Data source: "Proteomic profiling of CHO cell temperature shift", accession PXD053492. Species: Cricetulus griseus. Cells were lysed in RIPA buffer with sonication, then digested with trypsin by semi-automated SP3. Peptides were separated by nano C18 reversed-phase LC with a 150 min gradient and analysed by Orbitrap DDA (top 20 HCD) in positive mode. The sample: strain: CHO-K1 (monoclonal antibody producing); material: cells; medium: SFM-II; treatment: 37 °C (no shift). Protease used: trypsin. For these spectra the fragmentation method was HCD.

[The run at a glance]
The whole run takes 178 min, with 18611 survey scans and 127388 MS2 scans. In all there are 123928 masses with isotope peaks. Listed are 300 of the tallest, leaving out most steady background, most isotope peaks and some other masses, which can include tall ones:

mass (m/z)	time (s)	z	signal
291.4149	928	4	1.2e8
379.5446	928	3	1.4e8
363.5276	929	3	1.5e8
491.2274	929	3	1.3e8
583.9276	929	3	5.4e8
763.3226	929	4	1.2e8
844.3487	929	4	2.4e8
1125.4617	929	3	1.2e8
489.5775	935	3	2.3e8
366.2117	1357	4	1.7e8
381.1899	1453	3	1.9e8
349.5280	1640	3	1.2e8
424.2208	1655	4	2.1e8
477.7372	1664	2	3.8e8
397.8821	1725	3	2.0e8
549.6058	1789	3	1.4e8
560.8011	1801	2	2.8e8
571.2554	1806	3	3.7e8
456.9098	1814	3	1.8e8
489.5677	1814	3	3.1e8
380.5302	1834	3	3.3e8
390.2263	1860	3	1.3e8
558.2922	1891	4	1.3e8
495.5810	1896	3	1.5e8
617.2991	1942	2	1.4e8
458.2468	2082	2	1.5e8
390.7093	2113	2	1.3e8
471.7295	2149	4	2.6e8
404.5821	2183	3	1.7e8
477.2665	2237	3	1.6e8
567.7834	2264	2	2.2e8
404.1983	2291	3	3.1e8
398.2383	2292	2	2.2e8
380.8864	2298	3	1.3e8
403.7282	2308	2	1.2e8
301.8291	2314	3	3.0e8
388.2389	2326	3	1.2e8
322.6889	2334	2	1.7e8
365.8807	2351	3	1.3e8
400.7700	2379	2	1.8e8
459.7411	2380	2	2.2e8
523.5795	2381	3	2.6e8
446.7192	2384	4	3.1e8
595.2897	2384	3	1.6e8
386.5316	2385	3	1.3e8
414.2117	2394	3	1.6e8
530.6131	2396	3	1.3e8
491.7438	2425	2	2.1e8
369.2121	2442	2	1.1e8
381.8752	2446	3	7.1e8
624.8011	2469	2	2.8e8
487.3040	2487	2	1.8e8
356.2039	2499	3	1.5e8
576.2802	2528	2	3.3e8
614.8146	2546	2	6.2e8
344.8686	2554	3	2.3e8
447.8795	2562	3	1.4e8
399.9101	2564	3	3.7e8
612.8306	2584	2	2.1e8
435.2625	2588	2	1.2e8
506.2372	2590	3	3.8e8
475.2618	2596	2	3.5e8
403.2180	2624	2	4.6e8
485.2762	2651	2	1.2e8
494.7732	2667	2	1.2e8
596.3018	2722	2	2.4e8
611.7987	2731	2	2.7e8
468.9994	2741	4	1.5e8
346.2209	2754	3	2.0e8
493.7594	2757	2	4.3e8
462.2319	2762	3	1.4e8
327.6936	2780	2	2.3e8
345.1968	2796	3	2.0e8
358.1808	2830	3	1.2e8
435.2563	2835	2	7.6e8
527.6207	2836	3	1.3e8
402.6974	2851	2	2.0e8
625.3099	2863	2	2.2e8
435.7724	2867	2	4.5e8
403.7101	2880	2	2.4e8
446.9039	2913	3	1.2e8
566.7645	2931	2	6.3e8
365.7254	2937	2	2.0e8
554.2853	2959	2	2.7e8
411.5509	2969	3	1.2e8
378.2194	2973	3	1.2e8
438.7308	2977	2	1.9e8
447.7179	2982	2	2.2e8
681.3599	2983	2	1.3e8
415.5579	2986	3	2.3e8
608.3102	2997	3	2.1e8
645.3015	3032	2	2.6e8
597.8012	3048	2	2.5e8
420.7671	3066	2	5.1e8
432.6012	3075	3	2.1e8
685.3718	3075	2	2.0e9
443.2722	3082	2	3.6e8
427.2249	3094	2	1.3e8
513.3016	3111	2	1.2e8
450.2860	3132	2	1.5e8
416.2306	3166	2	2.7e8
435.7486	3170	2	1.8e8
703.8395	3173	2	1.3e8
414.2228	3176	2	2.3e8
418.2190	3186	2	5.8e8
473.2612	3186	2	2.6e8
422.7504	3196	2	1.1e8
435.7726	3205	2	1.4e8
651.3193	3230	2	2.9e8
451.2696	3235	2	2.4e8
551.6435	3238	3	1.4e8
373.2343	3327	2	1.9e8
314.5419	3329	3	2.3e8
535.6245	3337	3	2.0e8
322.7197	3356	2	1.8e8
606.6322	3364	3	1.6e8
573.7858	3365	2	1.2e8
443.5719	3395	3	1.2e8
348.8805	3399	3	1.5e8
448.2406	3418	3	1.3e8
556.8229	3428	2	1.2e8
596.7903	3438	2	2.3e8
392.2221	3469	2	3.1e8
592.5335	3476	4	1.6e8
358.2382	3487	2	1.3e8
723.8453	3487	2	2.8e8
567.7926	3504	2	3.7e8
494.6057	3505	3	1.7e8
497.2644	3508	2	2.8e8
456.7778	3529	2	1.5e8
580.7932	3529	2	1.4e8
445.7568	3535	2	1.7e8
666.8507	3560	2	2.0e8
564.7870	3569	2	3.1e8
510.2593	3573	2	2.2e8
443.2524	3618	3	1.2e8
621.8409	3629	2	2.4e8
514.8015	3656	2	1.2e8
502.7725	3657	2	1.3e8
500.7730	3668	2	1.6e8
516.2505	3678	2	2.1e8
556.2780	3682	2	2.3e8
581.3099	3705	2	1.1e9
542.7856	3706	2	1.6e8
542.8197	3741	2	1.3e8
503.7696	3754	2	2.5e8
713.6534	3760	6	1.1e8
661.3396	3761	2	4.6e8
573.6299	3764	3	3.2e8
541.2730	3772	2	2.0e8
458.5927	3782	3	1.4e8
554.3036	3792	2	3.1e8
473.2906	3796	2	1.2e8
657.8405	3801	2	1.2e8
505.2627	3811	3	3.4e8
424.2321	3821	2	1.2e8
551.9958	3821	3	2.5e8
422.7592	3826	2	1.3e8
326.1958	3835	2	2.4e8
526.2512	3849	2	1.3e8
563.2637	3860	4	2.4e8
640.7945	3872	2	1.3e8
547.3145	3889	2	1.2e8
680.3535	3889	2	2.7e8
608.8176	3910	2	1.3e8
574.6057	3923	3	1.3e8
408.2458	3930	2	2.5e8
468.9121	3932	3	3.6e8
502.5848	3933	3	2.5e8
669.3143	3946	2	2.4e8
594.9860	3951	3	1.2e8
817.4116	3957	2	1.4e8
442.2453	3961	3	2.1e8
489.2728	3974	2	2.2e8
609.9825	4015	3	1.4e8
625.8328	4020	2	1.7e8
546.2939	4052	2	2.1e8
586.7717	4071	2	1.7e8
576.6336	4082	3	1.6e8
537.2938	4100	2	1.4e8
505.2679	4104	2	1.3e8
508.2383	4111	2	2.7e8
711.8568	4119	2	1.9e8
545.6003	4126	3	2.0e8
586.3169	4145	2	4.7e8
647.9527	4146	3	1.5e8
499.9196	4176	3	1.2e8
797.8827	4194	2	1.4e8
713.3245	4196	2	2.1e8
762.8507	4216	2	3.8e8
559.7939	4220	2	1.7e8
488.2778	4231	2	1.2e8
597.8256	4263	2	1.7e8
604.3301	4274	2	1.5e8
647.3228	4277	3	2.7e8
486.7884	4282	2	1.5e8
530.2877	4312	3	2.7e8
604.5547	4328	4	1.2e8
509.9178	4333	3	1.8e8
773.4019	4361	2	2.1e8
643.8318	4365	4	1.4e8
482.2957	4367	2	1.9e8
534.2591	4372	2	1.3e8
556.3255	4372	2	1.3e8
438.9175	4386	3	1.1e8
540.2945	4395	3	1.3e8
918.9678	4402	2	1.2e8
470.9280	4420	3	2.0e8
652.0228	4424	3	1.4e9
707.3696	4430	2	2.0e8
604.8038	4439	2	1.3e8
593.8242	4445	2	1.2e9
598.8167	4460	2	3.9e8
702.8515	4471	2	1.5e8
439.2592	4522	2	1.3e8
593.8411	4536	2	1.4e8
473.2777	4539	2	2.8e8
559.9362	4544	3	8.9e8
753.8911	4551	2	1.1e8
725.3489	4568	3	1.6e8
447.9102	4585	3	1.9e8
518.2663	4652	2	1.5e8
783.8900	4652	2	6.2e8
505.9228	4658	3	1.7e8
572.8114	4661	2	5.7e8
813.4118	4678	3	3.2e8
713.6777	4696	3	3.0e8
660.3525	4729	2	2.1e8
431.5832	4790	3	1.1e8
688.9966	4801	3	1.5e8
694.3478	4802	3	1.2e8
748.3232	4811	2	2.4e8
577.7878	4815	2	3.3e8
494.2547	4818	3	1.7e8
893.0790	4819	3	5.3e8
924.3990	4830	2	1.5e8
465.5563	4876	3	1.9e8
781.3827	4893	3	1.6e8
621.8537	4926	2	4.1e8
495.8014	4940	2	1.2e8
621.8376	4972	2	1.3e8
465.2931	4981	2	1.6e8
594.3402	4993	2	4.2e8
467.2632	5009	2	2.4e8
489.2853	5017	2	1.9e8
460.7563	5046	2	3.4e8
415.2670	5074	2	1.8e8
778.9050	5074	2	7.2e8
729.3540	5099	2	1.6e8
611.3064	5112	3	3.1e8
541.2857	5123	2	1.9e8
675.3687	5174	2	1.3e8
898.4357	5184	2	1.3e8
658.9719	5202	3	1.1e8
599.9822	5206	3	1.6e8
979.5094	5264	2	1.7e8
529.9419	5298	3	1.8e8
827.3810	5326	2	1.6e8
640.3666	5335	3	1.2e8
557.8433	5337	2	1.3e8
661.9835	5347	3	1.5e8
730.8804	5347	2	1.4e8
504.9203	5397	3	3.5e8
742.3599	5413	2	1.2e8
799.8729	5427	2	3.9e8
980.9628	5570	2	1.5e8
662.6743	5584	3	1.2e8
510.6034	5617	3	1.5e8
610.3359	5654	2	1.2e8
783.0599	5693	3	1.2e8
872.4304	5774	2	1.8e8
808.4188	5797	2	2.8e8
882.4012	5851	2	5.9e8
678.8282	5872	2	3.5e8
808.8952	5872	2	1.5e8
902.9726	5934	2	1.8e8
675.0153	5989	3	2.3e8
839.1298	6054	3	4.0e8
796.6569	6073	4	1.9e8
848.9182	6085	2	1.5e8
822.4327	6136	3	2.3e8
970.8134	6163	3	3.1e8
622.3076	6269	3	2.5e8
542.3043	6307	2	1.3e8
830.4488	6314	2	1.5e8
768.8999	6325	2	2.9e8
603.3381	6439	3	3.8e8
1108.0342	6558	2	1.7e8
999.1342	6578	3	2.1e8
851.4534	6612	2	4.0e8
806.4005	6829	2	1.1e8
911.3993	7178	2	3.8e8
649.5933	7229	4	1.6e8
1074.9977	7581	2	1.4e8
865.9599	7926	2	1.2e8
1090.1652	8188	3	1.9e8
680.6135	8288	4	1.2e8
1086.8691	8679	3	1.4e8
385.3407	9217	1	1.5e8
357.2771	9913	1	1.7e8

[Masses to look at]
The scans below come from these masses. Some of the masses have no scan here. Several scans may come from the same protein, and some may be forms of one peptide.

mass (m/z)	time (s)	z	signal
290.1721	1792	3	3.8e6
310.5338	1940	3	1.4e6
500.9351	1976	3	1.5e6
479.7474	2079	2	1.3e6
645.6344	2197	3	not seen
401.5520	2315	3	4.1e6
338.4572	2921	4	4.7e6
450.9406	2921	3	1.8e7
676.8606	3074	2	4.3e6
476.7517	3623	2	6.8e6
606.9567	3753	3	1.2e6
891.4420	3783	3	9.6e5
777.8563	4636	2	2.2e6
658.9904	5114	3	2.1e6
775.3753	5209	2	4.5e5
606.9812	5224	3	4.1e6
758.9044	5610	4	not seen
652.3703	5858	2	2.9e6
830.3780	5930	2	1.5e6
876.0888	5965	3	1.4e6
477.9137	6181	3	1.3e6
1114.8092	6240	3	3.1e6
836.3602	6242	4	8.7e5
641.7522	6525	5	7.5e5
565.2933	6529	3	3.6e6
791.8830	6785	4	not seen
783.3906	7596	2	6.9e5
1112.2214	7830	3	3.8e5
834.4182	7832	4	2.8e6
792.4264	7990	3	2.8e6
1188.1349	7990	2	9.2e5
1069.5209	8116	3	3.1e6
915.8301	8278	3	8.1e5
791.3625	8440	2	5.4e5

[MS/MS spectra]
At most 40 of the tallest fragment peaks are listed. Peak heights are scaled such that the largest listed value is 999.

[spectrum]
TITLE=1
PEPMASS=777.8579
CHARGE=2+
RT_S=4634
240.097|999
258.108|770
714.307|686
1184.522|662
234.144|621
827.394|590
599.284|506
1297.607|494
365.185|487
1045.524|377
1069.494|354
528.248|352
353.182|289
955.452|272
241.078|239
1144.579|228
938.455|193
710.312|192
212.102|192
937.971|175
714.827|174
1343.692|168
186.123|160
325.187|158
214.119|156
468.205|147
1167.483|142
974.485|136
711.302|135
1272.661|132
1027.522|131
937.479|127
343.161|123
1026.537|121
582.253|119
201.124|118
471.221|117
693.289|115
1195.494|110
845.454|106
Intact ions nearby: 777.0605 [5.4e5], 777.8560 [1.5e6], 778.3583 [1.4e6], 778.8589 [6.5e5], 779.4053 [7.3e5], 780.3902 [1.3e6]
Peptide call: EQLDNQLDAYMSK
Assignment confidence: near certain
Source protein: Chromatin target of PRMT1 protein isoform X1 (Chtop, A0A9J7F6E2)
Interpreted peaks: y2+ 234.144 | y3+ 365.185 | y4+ 528.248 | y5+ 599.284 | y6+ 714.307 | y7+ 827.394 | y8+ 955.452 | y9+ 1069.494 | y10+ 1184.522 | y11+ 1297.607 | b2+ 258.108 | b2-H2O+ 240.097 | b2-NH3+ 241.078 | b3-H2O+ 353.182 | b4-H2O+ 468.205 | b5-H2O+ 582.253 | b6-H2O+ 710.312 | int(LDN) 343.161 | int(QLDN) 471.221

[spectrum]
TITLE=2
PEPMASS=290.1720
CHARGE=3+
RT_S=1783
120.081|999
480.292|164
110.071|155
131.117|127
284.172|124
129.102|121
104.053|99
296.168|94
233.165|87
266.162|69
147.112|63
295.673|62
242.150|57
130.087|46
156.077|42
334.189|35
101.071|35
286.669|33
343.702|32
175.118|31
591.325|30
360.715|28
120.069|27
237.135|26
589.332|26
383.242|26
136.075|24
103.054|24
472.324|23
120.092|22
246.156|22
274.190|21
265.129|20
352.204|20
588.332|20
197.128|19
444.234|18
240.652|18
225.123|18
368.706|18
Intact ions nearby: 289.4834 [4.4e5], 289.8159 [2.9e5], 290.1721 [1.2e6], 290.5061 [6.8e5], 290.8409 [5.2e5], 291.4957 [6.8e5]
Peptide call: FLQPVHK
Assignment confidence: near certain
Source protein: Protein transport protein SEC23 (Sec23b, A0A3L7HE66)
Interpreted peaks: y1+ 147.112 | y2+ 284.172 | y3+ 383.242 | y4+ 480.292 | y4++ 240.652 | y1-H2O+ 129.102 | y1-NH3+ 130.087 | y2-H2O+ 266.162 | y5-NH3+ 591.325 | y5-NH3++ 296.168 | a2+ 233.165 | int(PV) 197.128 | int(VH) 237.135 | int(LQ) 242.150 | int(PVH) 334.189 | immonium Q 101.071 | immonium H 110.071 | immonium F 120.081

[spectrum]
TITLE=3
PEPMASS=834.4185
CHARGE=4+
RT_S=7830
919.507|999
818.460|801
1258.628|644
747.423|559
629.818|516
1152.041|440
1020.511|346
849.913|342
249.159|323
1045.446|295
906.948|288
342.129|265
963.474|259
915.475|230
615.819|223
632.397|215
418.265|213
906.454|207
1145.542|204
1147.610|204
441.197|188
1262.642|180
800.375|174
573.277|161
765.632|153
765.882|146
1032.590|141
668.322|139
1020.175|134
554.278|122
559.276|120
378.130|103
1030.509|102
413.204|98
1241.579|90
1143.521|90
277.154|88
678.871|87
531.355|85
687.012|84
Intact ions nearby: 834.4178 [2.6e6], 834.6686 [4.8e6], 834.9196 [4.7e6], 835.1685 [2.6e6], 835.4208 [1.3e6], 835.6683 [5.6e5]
Peptide call: KKEPVGDDEFIPEDVLNFDDLTADTLSALK
Assignment confidence: near certain
Source protein: Serine--tRNA ligase, cytoplasmic (SARS1, P26636)
Interpreted peaks: y4+ 418.265 | y6+ 632.397 | y7+ 747.423 | y8+ 818.460 | y9+ 919.507 | y10+ 1032.590 | y11+ 1147.610 | y12+ 1262.642 | b10+ 1145.542 | b10++ 573.277 | b11+ 1258.628 | b11++ 629.818 | b14++ 800.375 | b15++ 849.913 | b16++ 906.454 | b17++ 963.474 | b20++ 1152.041 | y19-NH3++ 1030.509 | b20-NH3++ 1143.521 | int(PED) 342.129 | int(FDD) 378.130 | int(PEDV) 441.197 | int(PEDVL) 554.278 | int(PEDVLN) 668.322 | b16++ 13C 906.948

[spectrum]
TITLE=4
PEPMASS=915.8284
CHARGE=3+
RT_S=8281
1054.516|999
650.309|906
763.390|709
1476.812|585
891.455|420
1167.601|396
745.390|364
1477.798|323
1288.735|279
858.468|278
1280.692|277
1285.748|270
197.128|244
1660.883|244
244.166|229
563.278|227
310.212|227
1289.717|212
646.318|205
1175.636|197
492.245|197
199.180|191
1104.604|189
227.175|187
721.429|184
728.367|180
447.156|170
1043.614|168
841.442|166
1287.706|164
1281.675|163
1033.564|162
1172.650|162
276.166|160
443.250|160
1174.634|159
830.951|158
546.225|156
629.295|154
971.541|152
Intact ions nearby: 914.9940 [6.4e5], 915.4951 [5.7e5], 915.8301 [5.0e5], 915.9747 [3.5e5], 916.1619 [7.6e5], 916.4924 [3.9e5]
Peptide call: ANFAELVLLNPSPVLIYQISASETR
Assignment confidence: near certain
Source protein: Squalene monooxygenase (Sqle, A0A8C2LVW3)
Interpreted peaks: y2+ 276.166 | y4+ 492.245 | y5+ 563.278 | y6+ 650.309 | y7+ 763.390 | y8+ 891.455 | y9+ 1054.516 | y10+ 1167.601 | y11+ 1280.692 | y13+ 1476.812 | y15+ 1660.883 | y15++ 830.951 | b6+ 646.318 | b7+ 745.390 | b8+ 858.468 | b9+ 971.541 | b6-NH3+ 629.295 | b7-NH3+ 728.367 | b8-NH3+ 841.442 | int(PV) 197.128 | int(LL-CO) 199.180 | int(LL) 227.175 | int(PVL) 310.212

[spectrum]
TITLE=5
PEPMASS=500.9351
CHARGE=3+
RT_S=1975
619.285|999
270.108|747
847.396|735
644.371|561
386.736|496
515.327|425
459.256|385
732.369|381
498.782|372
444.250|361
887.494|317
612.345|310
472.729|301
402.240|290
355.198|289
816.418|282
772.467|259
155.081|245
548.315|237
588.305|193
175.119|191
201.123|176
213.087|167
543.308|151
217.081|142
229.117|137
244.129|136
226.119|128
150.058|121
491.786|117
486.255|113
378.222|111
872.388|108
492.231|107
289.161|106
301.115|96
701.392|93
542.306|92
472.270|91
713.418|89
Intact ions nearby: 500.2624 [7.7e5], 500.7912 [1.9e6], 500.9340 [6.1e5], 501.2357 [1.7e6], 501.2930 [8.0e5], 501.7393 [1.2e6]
Peptide call: unidentified
A peptide near this m/z would explain some peaks: IDKELINR/2 at m/z 500.79, with y1+ 175.119 | b2+ 229.117 | y2+ 289.161 | b4+ 486.255 | y4+ 515.327 | y5+ 644.371 | y6+ 772.467 | y7+ 887.494

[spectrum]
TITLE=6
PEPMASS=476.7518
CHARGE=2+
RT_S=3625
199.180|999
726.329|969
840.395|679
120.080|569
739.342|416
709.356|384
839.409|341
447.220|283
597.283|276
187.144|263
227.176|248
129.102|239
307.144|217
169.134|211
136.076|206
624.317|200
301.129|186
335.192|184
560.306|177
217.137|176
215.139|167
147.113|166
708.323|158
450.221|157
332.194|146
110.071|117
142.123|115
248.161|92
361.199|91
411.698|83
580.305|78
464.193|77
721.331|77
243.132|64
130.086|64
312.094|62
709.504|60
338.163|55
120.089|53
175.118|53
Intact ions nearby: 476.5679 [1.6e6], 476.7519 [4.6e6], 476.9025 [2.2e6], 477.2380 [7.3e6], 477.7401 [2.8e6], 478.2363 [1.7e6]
Peptide call: LLEFDSTK
Assignment confidence: near certain
Source protein: Glycosylated lysosomal membrane protein (Glmp, G3HG87)
Interpreted peaks: y1+ 147.113 | y2+ 248.161 | y3+ 335.192 | y4+ 450.221 | y5+ 597.283 | y6+ 726.329 | y7+ 839.409 | b2+ 227.176 | y1-H2O+ 129.102 | y1-NH3+ 130.086 | y6-H2O+ 708.323 | y7-NH3++ 411.698 | a2+ 199.180 | int(LE-CO) 215.139 | int(LE) 243.132 | immonium F 120.080
Probably mixed in: YHYVGTFLDGQK/3 at m/z 476.57, with b2+ 301.129 | y3+ 332.194 | y4+ 447.220 | b3+ 464.193 | y5+ 560.306 | b6+ 721.331

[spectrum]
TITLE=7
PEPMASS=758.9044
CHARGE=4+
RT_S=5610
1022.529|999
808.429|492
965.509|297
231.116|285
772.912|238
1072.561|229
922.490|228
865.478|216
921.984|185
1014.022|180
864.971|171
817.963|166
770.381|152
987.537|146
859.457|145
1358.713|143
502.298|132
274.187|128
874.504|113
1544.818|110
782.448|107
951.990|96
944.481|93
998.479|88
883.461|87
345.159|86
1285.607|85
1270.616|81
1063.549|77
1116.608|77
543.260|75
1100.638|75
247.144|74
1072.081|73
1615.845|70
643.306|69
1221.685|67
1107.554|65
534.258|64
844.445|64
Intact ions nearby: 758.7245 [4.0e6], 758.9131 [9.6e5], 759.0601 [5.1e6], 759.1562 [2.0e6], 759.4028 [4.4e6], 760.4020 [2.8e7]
Peptide call: RLEAADGGLDSAELATQLGVEHQVVVGAVK
Assignment confidence: very likely
Source protein: Phenylalanine--tRNA ligase alpha subunit (Farsa, G3HCX7)
Interpreted peaks: y12+ 1221.685 | y15++ 782.448 | y16++ 817.963 | y17++ 874.504 | b8+ 770.381 | b9+ 883.461 | b10+ 998.479 | b11++ 543.260 | b13+ 1285.607 | b13++ 643.306 | b27++ 1358.713 | b11-H2O++ 534.258
Probably mixed in: MVNSNLASVEELKEIDVEVR/3 at m/z 758.73, with b2+ 231.116 | y2+ 274.187 | b3+ 345.159 | y4+ 502.298 | y13+ 1544.818 | y14+ 1615.845

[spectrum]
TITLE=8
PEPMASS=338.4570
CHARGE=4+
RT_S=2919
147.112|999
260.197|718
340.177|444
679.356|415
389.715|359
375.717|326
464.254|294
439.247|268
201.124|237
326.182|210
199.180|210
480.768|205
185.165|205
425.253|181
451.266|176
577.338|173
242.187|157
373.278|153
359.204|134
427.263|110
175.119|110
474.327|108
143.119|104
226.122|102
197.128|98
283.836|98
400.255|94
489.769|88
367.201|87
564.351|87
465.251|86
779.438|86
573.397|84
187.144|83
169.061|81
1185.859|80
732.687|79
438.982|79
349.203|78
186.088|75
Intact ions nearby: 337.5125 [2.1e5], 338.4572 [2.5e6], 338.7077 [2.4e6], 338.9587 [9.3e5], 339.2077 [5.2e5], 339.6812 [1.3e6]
Peptide call: ANKLDHVVTIIK
Assignment confidence: near certain
Source protein: type I protein arginine methyltransferase (Prmt1, G3IHC7)
Interpreted peaks: y1+ 147.112 | y2+ 260.197 | y3+ 373.278 | y3++ 187.144 | y4+ 474.327 | y5+ 573.397 | b2+ 186.088 | b4+ 427.263 | b6+ 679.356 | b6++ 340.177 | b7++ 389.715 | b8++ 439.247 | b9++ 489.769 | y2-H2O+ 242.187 | b2-NH3+ 169.061 | b9-H2O++ 480.768 | int(VT) 201.124

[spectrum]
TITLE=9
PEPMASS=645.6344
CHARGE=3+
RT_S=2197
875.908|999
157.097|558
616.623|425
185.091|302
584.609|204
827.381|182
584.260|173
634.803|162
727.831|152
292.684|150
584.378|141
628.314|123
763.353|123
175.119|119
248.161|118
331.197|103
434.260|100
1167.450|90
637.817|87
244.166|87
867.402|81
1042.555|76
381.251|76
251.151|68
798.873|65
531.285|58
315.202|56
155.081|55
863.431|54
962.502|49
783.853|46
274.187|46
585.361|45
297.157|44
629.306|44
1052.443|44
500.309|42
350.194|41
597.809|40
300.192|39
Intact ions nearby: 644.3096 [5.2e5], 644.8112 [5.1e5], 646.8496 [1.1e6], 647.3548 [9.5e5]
Peptide call: SPPGAAGEGPGGADDDGPVRR
Assignment confidence: very likely
Source protein: Protein phosphatase 1 regulatory subunit 14 (Ppp1r14b, A0A9J7JLI8)
Interpreted peaks: y1+ 175.119 | y5++ 292.684 | y6++ 350.194 | y13++ 634.803 | y15++ 727.831 | y16++ 763.353 | y17++ 798.873 | y18++ 827.381 | y19++ 875.908 | y20+++ 616.623 | b2+ 185.091 | y19-NH3++ 867.402 | a2+ 157.097 | int(PG) 155.081 | int(PGAA) 297.157

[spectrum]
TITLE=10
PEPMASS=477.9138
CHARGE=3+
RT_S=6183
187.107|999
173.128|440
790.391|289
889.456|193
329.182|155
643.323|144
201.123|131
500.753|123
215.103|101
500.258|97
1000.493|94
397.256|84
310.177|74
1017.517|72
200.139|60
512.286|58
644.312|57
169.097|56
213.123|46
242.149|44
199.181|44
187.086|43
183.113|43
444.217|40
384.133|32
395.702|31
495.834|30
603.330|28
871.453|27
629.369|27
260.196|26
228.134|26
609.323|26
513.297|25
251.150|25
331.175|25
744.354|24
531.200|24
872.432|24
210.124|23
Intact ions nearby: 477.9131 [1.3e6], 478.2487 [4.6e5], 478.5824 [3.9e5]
Peptide call: DVSLQVFMDHLK
Assignment confidence: near certain
Source protein: Protein transport protein SEC23 (Sec23b, A0A3L7HE66)
Interpreted peaks: y2+ 260.196 | y3+ 397.256 | y4+ 512.286 | y5+ 643.323 | y6+ 790.391 | y6++ 395.702 | y7+ 889.456 | y8+ 1017.517 | y10++ 609.323 | b2+ 215.103 | y7-H2O+ 871.453 | y7-NH3+ 872.432 | y8-NH3+ 1000.493 | y8-H2O++ 500.258 | y8-NH3++ 500.753 | a2+ 187.107 | int(SL-CO) 173.128 | int(SL-H2O) 183.113 | int(QV-CO) 200.139 | int(SL) 201.123 | int(QV) 228.134 | int(LQ) 242.149 | int(HL) 251.150 | int(SLQ) 329.182 | int(MDH) 384.133 | int(FMDH) 531.200

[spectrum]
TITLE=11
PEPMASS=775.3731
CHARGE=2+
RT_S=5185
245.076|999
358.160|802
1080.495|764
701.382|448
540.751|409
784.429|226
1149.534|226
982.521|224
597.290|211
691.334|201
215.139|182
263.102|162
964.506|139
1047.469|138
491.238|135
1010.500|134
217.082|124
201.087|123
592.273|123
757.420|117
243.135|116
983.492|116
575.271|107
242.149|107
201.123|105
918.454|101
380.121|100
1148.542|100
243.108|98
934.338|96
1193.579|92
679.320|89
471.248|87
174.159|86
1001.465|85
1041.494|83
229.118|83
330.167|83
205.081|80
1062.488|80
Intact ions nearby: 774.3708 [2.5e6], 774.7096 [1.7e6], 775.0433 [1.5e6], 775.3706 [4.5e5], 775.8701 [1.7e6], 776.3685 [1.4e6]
Peptide call: AELSPEMISSGSWR
Assignment confidence: toss-up
Source protein: Phenylalanine--tRNA ligase alpha subunit (Farsa, G3HCX7), if the peptide is right
Interpreted peaks: y5+ 592.273 | y6+ 679.320 | y10+ 1149.534 | y10++ 575.271 | b2+ 201.087

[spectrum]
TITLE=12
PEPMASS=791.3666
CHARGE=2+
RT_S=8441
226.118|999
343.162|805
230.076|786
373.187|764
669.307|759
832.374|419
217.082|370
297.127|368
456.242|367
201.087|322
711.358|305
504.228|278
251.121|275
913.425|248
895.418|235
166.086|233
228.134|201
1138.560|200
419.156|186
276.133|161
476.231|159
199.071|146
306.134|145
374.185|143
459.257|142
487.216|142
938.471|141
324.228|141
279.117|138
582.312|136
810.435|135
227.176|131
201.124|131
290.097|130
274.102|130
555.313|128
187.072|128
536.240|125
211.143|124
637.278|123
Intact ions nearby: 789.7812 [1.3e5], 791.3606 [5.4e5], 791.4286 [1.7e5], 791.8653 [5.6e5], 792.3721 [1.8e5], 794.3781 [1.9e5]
Peptide call: LSDSFSLYPQFMF
Assignment confidence: near certain
Source protein: Protein transport protein SEC23 (Sec23b, A0A3L7HE66)
Interpreted peaks: y1+ 166.086 | y2+ 297.127 | y5+ 669.307 | y6+ 832.374 | b2+ 201.124 | b6+ 637.278 | b8+ 913.425 | b10+ 1138.560 | y2-H2O+ 279.117 | b8-H2O+ 895.418 | int(SDS) 290.097 | int(PQF) 373.187 | int(PQFM) 504.228

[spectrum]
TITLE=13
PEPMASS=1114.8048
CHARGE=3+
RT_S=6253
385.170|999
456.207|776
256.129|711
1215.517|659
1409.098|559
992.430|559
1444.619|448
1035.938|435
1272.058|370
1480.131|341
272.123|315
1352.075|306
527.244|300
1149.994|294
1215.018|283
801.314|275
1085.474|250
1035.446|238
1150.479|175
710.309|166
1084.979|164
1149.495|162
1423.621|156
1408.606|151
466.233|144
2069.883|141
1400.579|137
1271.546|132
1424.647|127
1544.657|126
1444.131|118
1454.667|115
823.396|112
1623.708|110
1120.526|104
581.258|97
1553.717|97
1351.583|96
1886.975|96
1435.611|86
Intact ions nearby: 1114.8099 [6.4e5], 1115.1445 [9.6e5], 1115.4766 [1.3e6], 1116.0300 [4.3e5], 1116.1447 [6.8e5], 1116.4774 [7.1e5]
Peptide call: [+42.0106]-AAAEAANC[+57.0215]IMEVSC[+57.0215]AQAESSEKPNAEDMTSK
Assignment confidence: near certain
Source protein: type I protein arginine methyltransferase (Prmt1, G3IHC7)
Interpreted peaks: y4+ 466.233 | y5+ 581.258 | y6+ 710.309 | y9+ 992.430 | y10+ 1120.526 | y13+ 1423.621 | y15+ 1623.708 | y19+ 2069.883 | y19++ 1035.446 | y20++ 1084.979 | y21++ 1149.495 | y22++ 1215.018 | y23++ 1271.546 | y24++ 1351.583 | y25++ 1408.606 | y26++ 1444.131 | b3+ 256.129 | b4+ 385.170 | b5+ 456.207 | b6+ 527.244 | b8+ 801.314 | y26-NH3++ 1435.611 | b23-H2O++ 1215.517 | int(AAE) 272.123 | y20++ 13C 1085.474 | y21++ 13C 1149.994 | y23++ 13C 1272.058

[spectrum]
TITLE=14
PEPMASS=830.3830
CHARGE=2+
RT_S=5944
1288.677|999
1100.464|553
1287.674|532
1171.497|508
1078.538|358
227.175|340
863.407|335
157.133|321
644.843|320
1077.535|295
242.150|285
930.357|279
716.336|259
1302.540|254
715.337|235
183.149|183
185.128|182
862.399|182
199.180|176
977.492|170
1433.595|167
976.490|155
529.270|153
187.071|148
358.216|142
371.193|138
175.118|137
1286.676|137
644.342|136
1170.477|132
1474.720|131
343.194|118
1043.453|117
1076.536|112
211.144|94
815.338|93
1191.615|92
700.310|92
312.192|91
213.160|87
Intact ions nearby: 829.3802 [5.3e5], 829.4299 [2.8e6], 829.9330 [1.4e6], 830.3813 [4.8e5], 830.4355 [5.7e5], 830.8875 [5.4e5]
Peptide call: LLMMAGIDDCYTSAR
Assignment confidence: near certain
Source protein: Small ribosomal subunit protein uS5 (RPS2, P46791)
Interpreted peaks: y1+ 175.118 | y6+ 700.310 | y7+ 815.338 | y8+ 930.357 | y9+ 1043.453 | y10+ 1100.464 | y11+ 1171.497 | y12+ 1302.540 | y13+ 1433.595 | b2+ 227.175 | b3+ 358.216 | a2+ 199.180 | int(AGI) 242.150

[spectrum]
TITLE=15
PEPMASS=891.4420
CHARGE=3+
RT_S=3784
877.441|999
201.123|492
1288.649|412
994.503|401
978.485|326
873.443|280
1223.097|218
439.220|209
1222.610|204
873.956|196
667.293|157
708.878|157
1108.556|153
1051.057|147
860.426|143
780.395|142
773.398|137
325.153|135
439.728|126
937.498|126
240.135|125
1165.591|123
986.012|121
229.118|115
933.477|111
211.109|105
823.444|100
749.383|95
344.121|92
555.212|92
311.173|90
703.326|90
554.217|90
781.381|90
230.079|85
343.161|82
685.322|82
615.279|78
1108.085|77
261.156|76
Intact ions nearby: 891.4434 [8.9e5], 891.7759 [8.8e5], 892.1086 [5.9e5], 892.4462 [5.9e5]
Peptide call: EVNDNLNQTVEKPNVTPPASYTNK
Assignment confidence: near certain
Source protein: Tudor domain-containing protein 7 (Tdrd7, A0A8C2N1B9)
Interpreted peaks: y2+ 261.156 | y7+ 780.395 | y8+ 877.441 | y8++ 439.220 | y9+ 978.485 | y12+ 1288.649 | y13++ 708.878 | y14++ 773.398 | y16++ 873.443 | y17++ 937.498 | y18++ 994.503 | y19++ 1051.057 | y20++ 1108.085 | y21++ 1165.591 | y22++ 1222.610 | b2+ 229.118 | b3+ 343.161 | b6+ 685.322 | y8-NH3+ 860.426 | y18-NH3++ 986.012 | b2-H2O+ 211.109 | b3-H2O+ 325.153 | b5-H2O+ 554.217 | b5-NH3+ 555.212 | b6-H2O+ 667.293 | a2+ 201.123 | int(ND) 230.079 | int(PNV) 311.173 | int(NDN) 344.121

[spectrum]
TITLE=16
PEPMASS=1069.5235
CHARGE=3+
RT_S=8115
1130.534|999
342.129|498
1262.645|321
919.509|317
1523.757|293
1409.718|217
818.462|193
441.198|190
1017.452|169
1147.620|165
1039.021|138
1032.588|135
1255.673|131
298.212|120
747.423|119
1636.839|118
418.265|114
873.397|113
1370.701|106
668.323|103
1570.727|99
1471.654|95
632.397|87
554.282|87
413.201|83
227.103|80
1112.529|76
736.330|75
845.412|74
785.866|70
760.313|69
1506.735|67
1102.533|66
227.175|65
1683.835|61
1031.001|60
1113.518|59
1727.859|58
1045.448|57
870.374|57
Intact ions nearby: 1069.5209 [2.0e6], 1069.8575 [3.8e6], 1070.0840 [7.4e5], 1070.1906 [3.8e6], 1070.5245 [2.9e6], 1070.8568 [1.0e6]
Relative to scan 3, the neutral mass is about 128.10 Da lighter. The peaks in common include that scan's y4+, y6+, y7+, y8+, y9+, y10+, y11+ and y12+. Shifted by that mass, divided by the ion's charge: scan 3's b10+ to 1017.452 (b9+ here), b11+ to 1130.534 (b10+ here), b14++ to 736.330 (b13++ here), b15++ to 785.866 (b14++ here).
Peptide call: KEPVGDDEFIPEDVLNFDDLTADTLSALK
Assignment confidence: near certain
Source protein: Serine--tRNA ligase, cytoplasmic (SARS1, P26636)
Interpreted peaks: y4+ 418.265 | y6+ 632.397 | y7+ 747.423 | y8+ 818.462 | y9+ 919.509 | y10+ 1032.588 | y11+ 1147.620 | y12+ 1262.645 | y13+ 1409.718 | y14+ 1523.757 | y15+ 1636.839 | y19++ 1039.021 | b8+ 870.374 | b9+ 1017.452 | b10+ 1130.534 | b13+ 1471.654 | b13++ 736.330 | b14+ 1570.727 | b14++ 785.866 | y14-NH3+ 1506.735 | b10-H2O+ 1112.529 | b10-NH3+ 1113.518 | a10+ 1102.533 | int(EP) 227.103 | int(PED) 342.129 | int(PEDV) 441.198 | int(PEDVL) 554.282 | int(PEDVLN) 668.323

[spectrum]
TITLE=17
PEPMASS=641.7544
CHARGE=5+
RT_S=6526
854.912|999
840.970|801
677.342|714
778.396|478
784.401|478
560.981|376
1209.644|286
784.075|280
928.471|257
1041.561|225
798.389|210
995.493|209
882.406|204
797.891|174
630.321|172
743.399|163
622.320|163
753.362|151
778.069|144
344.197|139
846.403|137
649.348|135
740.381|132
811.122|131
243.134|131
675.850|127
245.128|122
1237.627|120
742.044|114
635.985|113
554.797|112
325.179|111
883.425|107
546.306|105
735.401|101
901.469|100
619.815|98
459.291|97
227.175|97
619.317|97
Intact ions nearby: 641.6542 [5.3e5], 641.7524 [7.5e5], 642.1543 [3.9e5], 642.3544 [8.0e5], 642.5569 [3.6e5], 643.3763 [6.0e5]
Peptide call: LREFMPPGLQELIPFVKPAPIDQEPSKK
Assignment confidence: very likely
Source protein: Serine--tRNA ligase, cytoplasmic (SARS1, P26636)
Interpreted peaks: y4+ 459.291 | y11+ 1209.644 | y15++ 840.970 | y15+++ 560.981 | y22+++ 811.122 | b4+ 546.306 | b5+ 677.342 | b8+ 928.471 | b9+ 1041.561 | a5+ 649.348 | int(PFV) 344.197 | int(PPGLQE) 622.320

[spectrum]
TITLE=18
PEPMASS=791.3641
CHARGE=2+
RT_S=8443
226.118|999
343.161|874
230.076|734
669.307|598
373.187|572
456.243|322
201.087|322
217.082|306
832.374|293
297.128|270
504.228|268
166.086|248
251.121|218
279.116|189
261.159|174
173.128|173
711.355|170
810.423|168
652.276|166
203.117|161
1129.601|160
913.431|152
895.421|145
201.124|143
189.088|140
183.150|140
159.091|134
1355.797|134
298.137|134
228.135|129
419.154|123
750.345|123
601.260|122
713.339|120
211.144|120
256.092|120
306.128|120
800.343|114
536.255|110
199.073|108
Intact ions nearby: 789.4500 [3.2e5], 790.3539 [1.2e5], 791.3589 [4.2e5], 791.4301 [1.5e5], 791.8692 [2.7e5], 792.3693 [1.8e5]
The same precursor as scan 12 and at about the same time. The peaks in common include scan 12's b2+, b8+, y1+, y2+, y5+ and y6+.
Peptide call: LSDSFSLYPQFMF
Assignment confidence: very likely
Source protein: Protein transport protein SEC23 (Sec23b, A0A3L7HE66)
Interpreted peaks: y1+ 166.086 | y2+ 297.128 | y5+ 669.307 | y6+ 832.374 | b2+ 201.124 | b8+ 913.431 | y2-H2O+ 279.116 | y5-NH3+ 652.276 | b3-H2O+ 298.137 | b8-H2O+ 895.421 | a2+ 173.128 | int(PQF) 373.187 | int(PQFM) 504.228 | int(YPQF) 536.255

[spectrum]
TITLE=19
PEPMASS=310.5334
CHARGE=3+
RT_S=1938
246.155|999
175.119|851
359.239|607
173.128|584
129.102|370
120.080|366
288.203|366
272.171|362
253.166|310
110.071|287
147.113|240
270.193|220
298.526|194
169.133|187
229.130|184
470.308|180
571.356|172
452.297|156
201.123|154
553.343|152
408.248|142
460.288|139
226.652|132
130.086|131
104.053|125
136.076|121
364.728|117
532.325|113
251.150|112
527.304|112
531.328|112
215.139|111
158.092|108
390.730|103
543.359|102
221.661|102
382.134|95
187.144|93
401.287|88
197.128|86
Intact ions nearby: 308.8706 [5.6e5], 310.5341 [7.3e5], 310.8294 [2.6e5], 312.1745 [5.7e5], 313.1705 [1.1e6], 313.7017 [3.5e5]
Peptide call: IRVTTIAR
Assignment confidence: near certain
Source protein: Protein transport protein SEC23 (Sec23b, A0A3L7HE66)
Interpreted peaks: y1+ 175.119 | y2+ 246.155 | y3+ 359.239 | y4+ 460.288 | b2+ 270.193 | b4+ 470.308 | b5+ 571.356 | y1-NH3+ 158.092 | y2-NH3+ 229.130 | b2-NH3+ 253.166 | b4-H2O+ 452.297 | b4-H2O++ 226.652 | b5-H2O+ 553.343 | a5+ 543.359 | int(VT-CO) 173.128 | int(TI-CO) 187.144 | int(TI-H2O) 197.128 | int(VT) 201.123 | int(TI) 215.139

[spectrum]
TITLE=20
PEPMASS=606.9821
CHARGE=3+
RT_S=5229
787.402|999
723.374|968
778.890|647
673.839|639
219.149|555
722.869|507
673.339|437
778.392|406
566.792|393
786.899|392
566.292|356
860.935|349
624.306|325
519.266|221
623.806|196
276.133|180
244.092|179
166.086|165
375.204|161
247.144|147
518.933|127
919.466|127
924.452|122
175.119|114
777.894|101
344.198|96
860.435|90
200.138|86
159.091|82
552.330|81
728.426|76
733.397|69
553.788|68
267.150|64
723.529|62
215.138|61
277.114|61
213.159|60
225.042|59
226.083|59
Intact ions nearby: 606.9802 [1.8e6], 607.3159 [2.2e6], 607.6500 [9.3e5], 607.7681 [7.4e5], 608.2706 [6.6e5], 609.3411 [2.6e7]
Peptide call: VFQVVDSIEDEVQRR
Assignment confidence: near certain
Source protein: Phenylalanine--tRNA ligase alpha subunit (Farsa, G3HCX7)
Interpreted peaks: y1+ 175.119 | y5++ 344.198 | y9++ 566.292 | y10++ 623.806 | y11++ 673.339 | y12++ 722.869 | y13++ 786.899 | y14++ 860.435 | b2+ 247.144 | b3+ 375.204 | y13-H2O++ 777.894 | y13-NH3++ 778.392 | a2+ 219.149 | y9++ 13C 566.792 | y11++ 13C 673.839 | y13-NH3++ 13C 778.890

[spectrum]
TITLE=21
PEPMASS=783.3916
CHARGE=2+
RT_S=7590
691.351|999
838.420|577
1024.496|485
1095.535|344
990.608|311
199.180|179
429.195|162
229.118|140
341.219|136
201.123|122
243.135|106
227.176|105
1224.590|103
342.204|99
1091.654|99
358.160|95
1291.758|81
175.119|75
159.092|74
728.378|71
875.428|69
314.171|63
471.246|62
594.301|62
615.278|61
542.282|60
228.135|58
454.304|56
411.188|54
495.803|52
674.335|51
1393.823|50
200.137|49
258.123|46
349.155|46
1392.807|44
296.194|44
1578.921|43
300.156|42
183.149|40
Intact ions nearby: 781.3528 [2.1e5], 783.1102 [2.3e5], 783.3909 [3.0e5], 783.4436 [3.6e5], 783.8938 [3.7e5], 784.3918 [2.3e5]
Peptide call: LDLEAWFPGSGAFR
Assignment confidence: near certain
Source protein: Serine--tRNA ligase, cytoplasmic (SARS1, P26636)
Interpreted peaks: y1+ 175.119 | y6+ 594.301 | y7+ 691.351 | y8+ 838.420 | y9+ 1024.496 | y10+ 1095.535 | b2+ 229.118 | b3+ 342.204 | b4+ 471.246 | b5+ 542.282 | b7+ 875.428 | a2+ 201.123 | int(LE) 243.135 | int(AW) 258.123 | int(LEA) 314.171 | int(DLE) 358.160 | int(DLEA) 429.195 | immonium W 159.092
Probably mixed in: LINLSEVDATSLTPELLLHIR/3 at m/z 783.11, with b2+ 227.176 | b3+ 341.219 | b4+ 454.304 | y8+ 990.608 | y9+ 1091.654

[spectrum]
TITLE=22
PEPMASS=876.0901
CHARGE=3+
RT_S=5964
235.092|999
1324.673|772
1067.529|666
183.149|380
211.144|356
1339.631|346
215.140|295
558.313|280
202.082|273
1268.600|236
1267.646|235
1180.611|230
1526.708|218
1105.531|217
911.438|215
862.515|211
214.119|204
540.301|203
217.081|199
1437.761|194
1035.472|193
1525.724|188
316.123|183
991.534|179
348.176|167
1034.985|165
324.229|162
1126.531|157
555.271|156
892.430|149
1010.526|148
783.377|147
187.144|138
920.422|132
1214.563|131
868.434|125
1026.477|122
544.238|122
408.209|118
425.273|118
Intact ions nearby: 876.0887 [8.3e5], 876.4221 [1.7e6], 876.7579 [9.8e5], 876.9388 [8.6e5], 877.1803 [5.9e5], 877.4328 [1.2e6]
Peptide call: VNPSQTHNNLYAWGQETGAPILTD
Assignment confidence: very likely
Source protein: Protein transport protein SEC23 (Sec23b, A0A3L7HE66)
Interpreted peaks: y2+ 235.092 | y3+ 348.176 | y5+ 558.313 | b2+ 214.119 | b10+ 1105.531 | b11+ 1268.600 | b12+ 1339.631 | b13+ 1525.724 | b16++ 920.422 | b19++ 1034.985 | y2-H2O+ 217.081 | y5-H2O+ 540.301 | int(PIL) 324.229 | int(PILT) 425.273

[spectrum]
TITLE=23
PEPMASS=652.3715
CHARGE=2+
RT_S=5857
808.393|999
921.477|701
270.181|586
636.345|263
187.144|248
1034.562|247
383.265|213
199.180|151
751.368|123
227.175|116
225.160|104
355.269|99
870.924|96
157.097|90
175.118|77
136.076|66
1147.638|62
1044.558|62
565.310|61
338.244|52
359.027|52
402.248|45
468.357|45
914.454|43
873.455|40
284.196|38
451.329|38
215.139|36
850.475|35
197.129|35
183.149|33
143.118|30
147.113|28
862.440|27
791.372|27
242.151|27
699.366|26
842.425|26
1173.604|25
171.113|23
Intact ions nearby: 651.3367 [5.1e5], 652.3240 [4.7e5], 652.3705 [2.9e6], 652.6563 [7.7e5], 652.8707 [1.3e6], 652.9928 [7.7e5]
Peptide call: GVLLLGDAYNLR
Assignment confidence: near certain
Source protein: Squalene monooxygenase (Sqle, A0A8C2LVW3)
Interpreted peaks: y1+ 175.118 | y3+ 402.248 | y4+ 565.310 | y5+ 636.345 | y6+ 751.368 | y7+ 808.393 | y8+ 921.477 | y9+ 1034.562 | y10+ 1147.638 | b2+ 157.097 | b3+ 270.181 | b4+ 383.265 | y7-NH3+ 791.372 | a4+ 355.269 | int(LG-CO) 143.118 | int(LG) 171.113 | int(LL-CO) 199.180 | int(LL) 227.175 | int(LLG) 284.196 | immonium Y 136.076

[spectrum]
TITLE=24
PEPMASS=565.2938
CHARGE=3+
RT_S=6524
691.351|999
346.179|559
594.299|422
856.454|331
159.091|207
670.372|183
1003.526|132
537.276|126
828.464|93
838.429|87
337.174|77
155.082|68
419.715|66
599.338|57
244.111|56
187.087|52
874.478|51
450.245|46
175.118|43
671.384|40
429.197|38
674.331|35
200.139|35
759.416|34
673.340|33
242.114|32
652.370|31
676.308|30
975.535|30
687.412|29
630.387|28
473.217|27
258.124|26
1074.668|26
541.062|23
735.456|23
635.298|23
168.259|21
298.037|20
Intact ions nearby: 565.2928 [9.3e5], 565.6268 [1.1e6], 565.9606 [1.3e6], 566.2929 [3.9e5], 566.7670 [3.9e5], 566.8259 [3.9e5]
Against scan 21, this peptide measures about 128.09 Da heavier. Recurring here: that scan's y1+, y6+, y7+ and y8+. Shifted by that mass: that scan's b4+ to 599.338 (b5+ here), b5+ to 670.372 (b6+ here), b7+ to 1003.526 (b8+ here).
Peptide call: KLDLEAWFPGSGAFR
Assignment confidence: near certain
Source protein: Serine--tRNA ligase, cytoplasmic (SARS1, P26636)
Interpreted peaks: y1+ 175.118 | y4+ 450.245 | y5+ 537.276 | y6+ 594.299 | y7+ 691.351 | y7++ 346.179 | y8+ 838.429 | y8++ 419.715 | b5+ 599.338 | b6+ 670.372 | b7+ 856.454 | b8+ 1003.526 | y7-H2O+ 673.340 | y7-NH3+ 674.331 | y7-H2O++ 337.174 | b6-H2O+ 652.370 | a7+ 828.464 | int(PG) 155.082 | int(PGS) 242.114 | int(AW) 258.124 | int(DLEA) 429.197 | immonium W 159.091

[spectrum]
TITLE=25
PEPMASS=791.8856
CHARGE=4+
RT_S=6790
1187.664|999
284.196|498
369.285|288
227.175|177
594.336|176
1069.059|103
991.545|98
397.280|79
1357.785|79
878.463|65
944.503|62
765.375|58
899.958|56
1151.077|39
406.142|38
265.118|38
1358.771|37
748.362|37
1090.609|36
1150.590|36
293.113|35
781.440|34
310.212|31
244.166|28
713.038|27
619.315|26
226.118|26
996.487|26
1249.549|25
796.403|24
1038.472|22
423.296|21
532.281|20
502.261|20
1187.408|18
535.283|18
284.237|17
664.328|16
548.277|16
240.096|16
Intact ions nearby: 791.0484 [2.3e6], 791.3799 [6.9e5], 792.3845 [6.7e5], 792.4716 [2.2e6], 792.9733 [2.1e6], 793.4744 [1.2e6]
Peptide call: EYMAEQIYPQIPDHLKEAFLEASQSAR
Assignment confidence: very likely
Source protein: Squalene monooxygenase (Sqle, A0A8C2LVW3)
Interpreted peaks: y5+ 548.277 | y6+ 619.315 | y7+ 748.362 | y16++ 899.958 | y19++ 1069.059 | y19+++ 713.038 | y20++ 1150.590 | b2+ 293.113 | b3-H2O+ 406.142 | a2+ 265.118
Probably mixed in: ILGIPVIITEQYPK/2 at m/z 792.47, with b2+ 227.175 | y2+ 244.166 | b3+ 284.196 | b4+ 397.280 | y4+ 535.283 | y5+ 664.328 | y6+ 765.375 | y7+ 878.463 | y8+ 991.545 | y9+ 1090.609 | y10+ 1187.664

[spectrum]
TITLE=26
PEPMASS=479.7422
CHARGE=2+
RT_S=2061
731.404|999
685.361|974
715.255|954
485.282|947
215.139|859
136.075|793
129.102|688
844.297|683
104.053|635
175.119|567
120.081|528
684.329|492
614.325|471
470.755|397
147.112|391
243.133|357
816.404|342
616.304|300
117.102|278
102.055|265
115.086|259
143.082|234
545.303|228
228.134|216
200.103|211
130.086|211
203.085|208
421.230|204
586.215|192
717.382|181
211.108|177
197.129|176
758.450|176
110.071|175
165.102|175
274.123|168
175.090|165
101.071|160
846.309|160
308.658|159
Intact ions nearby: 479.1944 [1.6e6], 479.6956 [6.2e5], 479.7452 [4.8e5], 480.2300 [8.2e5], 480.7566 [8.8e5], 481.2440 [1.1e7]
Peptide call: AAMAEPNVR
Assignment confidence: near certain
Source protein: Squalene monooxygenase (Sqle, A0A8C2LVW3)
Interpreted peaks: y1+ 175.119 | y4+ 485.282 | y5+ 614.325 | y6+ 685.361 | y7+ 816.404 | b2+ 143.082 | b3+ 274.123 | a2+ 115.086 | immonium E 102.055 | immonium M 104.053

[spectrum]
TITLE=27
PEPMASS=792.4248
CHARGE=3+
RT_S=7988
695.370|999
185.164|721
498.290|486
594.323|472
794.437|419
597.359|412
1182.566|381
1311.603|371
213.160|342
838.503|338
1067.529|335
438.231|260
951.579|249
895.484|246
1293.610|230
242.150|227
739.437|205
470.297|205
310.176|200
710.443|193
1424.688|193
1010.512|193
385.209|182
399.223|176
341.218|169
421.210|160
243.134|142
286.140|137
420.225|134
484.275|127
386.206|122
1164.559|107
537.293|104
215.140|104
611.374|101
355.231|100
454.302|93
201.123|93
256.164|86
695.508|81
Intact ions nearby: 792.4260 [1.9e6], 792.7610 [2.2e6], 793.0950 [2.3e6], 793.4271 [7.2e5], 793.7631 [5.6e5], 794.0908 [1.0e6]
Peptide call: VIEGVVLQLLEDGDTVTGVQYK
Assignment confidence: near certain
Source protein: Squalene monooxygenase (Sqle, A0A8C2LVW3)
Interpreted peaks: y2+ 310.176 | y3+ 438.231 | y5+ 594.323 | y6+ 695.370 | y7+ 794.437 | y8+ 895.484 | y9+ 1010.512 | y10+ 1067.529 | y11+ 1182.566 | y12+ 1311.603 | y13+ 1424.688 | b2+ 213.160 | b4+ 399.223 | b5+ 498.290 | b6+ 597.359 | b7+ 710.443 | b8+ 838.503 | b9+ 951.579 | y3-H2O+ 420.225 | y3-NH3+ 421.210 | y11-H2O+ 1164.559 | a2+ 185.164 | a5+ 470.297 | int(TV) 201.123 | int(IE-CO) 215.140 | int(LQ) 242.150 | int(IE) 243.134 | int(GVV) 256.164 | int(EGV) 286.140 | int(VLQ) 341.218 | int(LQL) 355.231 | int(EGVV) 385.209 | int(VLQL) 454.302 | int(QLLE) 484.275

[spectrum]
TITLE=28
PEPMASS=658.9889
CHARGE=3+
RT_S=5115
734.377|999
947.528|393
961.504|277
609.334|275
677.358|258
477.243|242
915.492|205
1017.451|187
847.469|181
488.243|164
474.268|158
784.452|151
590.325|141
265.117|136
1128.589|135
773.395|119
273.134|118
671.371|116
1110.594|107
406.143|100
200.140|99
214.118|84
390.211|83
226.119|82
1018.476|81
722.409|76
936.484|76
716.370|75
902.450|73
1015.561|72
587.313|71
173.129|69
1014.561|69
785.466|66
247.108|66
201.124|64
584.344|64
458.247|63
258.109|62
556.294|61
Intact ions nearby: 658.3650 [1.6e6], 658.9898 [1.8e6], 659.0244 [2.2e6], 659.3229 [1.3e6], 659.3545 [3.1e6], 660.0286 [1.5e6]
Peptide call: EYMAEQIYPQIPDHLK
Assignment confidence: very likely
Source protein: Squalene monooxygenase (Sqle, A0A8C2LVW3)
Interpreted peaks: y5+ 609.334 | y8+ 947.528 | y8++ 474.268 | y9+ 1110.594 | b3-H2O+ 406.143 | a2+ 265.117
Probably mixed in: LSKNEVLMVNIGSLSTGGR/3 at m/z 659.02, with b2+ 201.124 | y4+ 390.211 | y5+ 477.243 | y6+ 590.325 | b6+ 671.371 | y7+ 677.358 | y8+ 734.377 | b7+ 784.452 | b8+ 915.492 | y10+ 961.504 | b9+ 1014.561

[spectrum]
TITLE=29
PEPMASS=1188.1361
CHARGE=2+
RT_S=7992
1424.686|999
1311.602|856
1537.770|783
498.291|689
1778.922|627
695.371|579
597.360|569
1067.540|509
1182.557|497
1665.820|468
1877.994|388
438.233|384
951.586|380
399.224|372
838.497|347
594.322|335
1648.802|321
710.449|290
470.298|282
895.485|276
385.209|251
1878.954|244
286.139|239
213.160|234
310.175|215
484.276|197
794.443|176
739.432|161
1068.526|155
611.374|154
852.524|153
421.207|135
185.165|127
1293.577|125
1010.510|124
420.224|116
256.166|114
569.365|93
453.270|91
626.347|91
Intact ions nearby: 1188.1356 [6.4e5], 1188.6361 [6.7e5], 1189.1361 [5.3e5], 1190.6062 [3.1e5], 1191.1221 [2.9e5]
The same neutral mass as scan 27, at another charge and at about the same time. Recurring here: that scan's y6+, y7+, y8+, y9+, y10+, y11+, y12+ and y13+.
Peptide call: VIEGVVLQLLEDGDTVTGVQYK
Assignment confidence: near certain
Source protein: Squalene monooxygenase (Sqle, A0A8C2LVW3)
Interpreted peaks: y2+ 310.175 | y3+ 438.233 | y5+ 594.322 | y6+ 695.371 | y7+ 794.443 | y8+ 895.485 | y9+ 1010.510 | y10+ 1067.540 | y11+ 1182.557 | y12+ 1311.602 | y13+ 1424.686 | y14+ 1537.770 | y15+ 1665.820 | y16+ 1778.922 | y17+ 1877.994 | b2+ 213.160 | b4+ 399.224 | b5+ 498.291 | b6+ 597.360 | b7+ 710.449 | b8+ 838.497 | b9+ 951.586 | y3-H2O+ 420.224 | y3-NH3+ 421.207 | y12-H2O+ 1293.577 | y15-NH3+ 1648.802 | a2+ 185.165 | a5+ 470.298 | a6+ 569.365 | int(GVV) 256.166 | int(EGV) 286.139 | int(EGVV) 385.209 | int(QLLE) 484.276

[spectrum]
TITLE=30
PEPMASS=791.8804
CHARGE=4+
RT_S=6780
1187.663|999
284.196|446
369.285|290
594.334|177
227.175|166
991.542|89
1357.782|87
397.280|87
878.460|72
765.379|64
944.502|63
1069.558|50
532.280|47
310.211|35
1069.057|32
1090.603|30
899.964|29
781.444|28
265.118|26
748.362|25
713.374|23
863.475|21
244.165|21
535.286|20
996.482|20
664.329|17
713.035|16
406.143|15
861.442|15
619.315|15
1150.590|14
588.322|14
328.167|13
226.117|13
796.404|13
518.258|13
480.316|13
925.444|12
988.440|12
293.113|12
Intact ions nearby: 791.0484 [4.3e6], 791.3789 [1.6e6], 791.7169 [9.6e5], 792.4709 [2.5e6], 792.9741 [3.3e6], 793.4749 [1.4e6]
The same precursor as scan 25 and at about the same time. The peaks in common include scan 25's b2+, y6+, y7+, y16++, y19++, y19+++ and y20++.
Peptide call: EYMAEQIYPQIPDHLKEAFLEASQSAR
Assignment confidence: very likely
Source protein: Squalene monooxygenase (Sqle, A0A8C2LVW3)
Interpreted peaks: y6+ 619.315 | y7+ 748.362 | y8+ 861.442 | y16++ 899.964 | y19++ 1069.057 | y19+++ 713.035 | y20++ 1150.590 | b2+ 293.113 | b3-H2O+ 406.143 | a2+ 265.118 | y19+++ 13C 713.374 | y19++ 13C 1069.558
Probably mixed in: ILGIPVIITEQYPK/2 at m/z 792.47, with b2+ 227.175 | y2+ 244.165 | b3+ 284.196 | b4+ 397.280 | y4+ 535.286 | y5+ 664.329 | y6+ 765.379 | y7+ 878.460 | y8+ 991.542 | y10+ 1187.663 | y12+ 1357.782

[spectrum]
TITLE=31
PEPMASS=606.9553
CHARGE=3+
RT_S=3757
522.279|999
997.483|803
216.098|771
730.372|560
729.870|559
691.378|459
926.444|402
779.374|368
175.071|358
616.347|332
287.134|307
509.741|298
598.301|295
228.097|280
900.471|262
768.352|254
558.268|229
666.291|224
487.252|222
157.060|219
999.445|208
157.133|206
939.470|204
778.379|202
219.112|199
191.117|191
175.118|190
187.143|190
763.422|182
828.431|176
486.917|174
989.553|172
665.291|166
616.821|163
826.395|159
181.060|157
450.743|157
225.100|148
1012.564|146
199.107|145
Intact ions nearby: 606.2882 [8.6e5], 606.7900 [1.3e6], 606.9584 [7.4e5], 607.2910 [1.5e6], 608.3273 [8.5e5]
Peptide call: SSADPEGYLAHPVNAYK
Assignment confidence: very likely
Source protein: Prolyl 4-hydroxylase subunit alpha-2 (I79_005437, G3H565)
Interpreted peaks: y6+ 691.378 | y7+ 828.431 | y9+ 1012.564 | y11++ 616.821 | y13++ 729.870 | b2+ 175.071 | y14-H2O++ 778.379 | b2-H2O+ 157.060 | b3-H2O+ 228.097 | y13++ 13C 730.372

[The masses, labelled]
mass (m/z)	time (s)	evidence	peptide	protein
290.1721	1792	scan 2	FLQPVHK	Sec23b
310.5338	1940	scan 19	IRVTTIAR	Sec23b
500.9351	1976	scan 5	not assigned	-
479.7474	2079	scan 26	AAMAEPNVR	Sqle
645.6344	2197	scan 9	SPPGAAGEGPGGADDDGPVRR	Ppp1r14b
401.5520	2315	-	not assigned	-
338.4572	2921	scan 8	ANKLDHVVTIIK	Prmt1
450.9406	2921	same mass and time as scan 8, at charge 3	ANKLDHVVTIIK	Prmt1
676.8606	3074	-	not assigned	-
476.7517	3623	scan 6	LLEFDSTK	Glmp
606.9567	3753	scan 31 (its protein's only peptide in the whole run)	SSADPEGYLAHPVNAYK	Prolyl 4-hydroxylase subunit alpha-2 (G3H565) (rests on one peptide)
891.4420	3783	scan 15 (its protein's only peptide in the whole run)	EVNDNLNQTVEKPNVTPPASYTNK	Tdrd7 (rests on one peptide)
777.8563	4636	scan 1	EQLDNQLDAYMSK	Chtop
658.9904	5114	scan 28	EYMAEQIYPQIPDHLK	Sqle
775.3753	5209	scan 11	AELSPEMISSGSWR (uncertain)	Farsa, if the peptide is right
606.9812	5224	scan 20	VFQVVDSIEDEVQRR	Farsa
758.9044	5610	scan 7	RLEAADGGLDSAELATQLGVEHQVVVGAVK	Farsa
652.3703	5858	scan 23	GVLLLGDAYNLR	Sqle
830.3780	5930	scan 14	LLMMAGIDDCYTSAR	RPS2
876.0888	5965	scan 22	VNPSQTHNNLYAWGQETGAPILTD	Sec23b
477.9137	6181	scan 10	DVSLQVFMDHLK	Sec23b
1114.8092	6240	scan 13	[+42.0106]-AAAEAANC[+57.0215]IMEVSC[+57.0215]AQAESSEKPNAEDMTSK	Prmt1
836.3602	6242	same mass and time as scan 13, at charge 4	[+42.0106]-AAAEAANC[+57.0215]IMEVSC[+57.0215]AQAESSEKPNAEDMTSK	Prmt1
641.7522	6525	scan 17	LREFMPPGLQELIPFVKPAPIDQEPSKK	SARS1
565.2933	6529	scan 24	KLDLEAWFPGSGAFR	SARS1
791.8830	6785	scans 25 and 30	EYMAEQIYPQIPDHLKEAFLEASQSAR	Sqle
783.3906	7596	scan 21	LDLEAWFPGSGAFR	SARS1
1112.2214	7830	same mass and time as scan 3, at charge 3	KKEPVGDDEFIPEDVLNFDDLTADTLSALK	SARS1
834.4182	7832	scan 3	KKEPVGDDEFIPEDVLNFDDLTADTLSALK	SARS1
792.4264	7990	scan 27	VIEGVVLQLLEDGDTVTGVQYK	Sqle
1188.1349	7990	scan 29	VIEGVVLQLLEDGDTVTGVQYK	Sqle
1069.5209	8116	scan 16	KEPVGDDEFIPEDVLNFDDLTADTLSALK	SARS1
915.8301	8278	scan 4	ANFAELVLLNPSPVLIYQISASETR	Sqle
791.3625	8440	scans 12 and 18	LSDSFSLYPQFMF	Sec23b

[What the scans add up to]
- Scans 2, 10, 12, 18, 19 and 22: 5 peptides of Protein transport protein SEC23 (Sec23b, A0A3L7HE66). These scans cover residues 231-237, 496-503, 572-584 and 724-759 of its 767 residues.
- Scans 3, 16, 17, 21 and 24: 5 peptides of Serine--tRNA ligase, cytoplasmic (SARS1, P26636). These scans cover residues 70-99, 376-390 and 456-483 of its 512 residues.
- Scans 4, 23, 25, 26, 27, 28, 29 and 30: 6 peptides of Squalene monooxygenase (Sqle, A0A8C2LVW3). These scans cover residues 238-268, 321-345, 360-386 and 404-415 of its 576 residues.
- Scans 7 and 20: 2 peptides of Phenylalanine--tRNA ligase alpha subunit (Farsa, G3HCX7). These scans cover residues 13-42 and 125-139 of its 508 residues. Scan 11 may belong here too.
- Scans 8 and 13: 2 peptides of type I protein arginine methyltransferase (Prmt1, G3IHC7). These scans cover residues 2-32 and 114-125 of its 353 residues.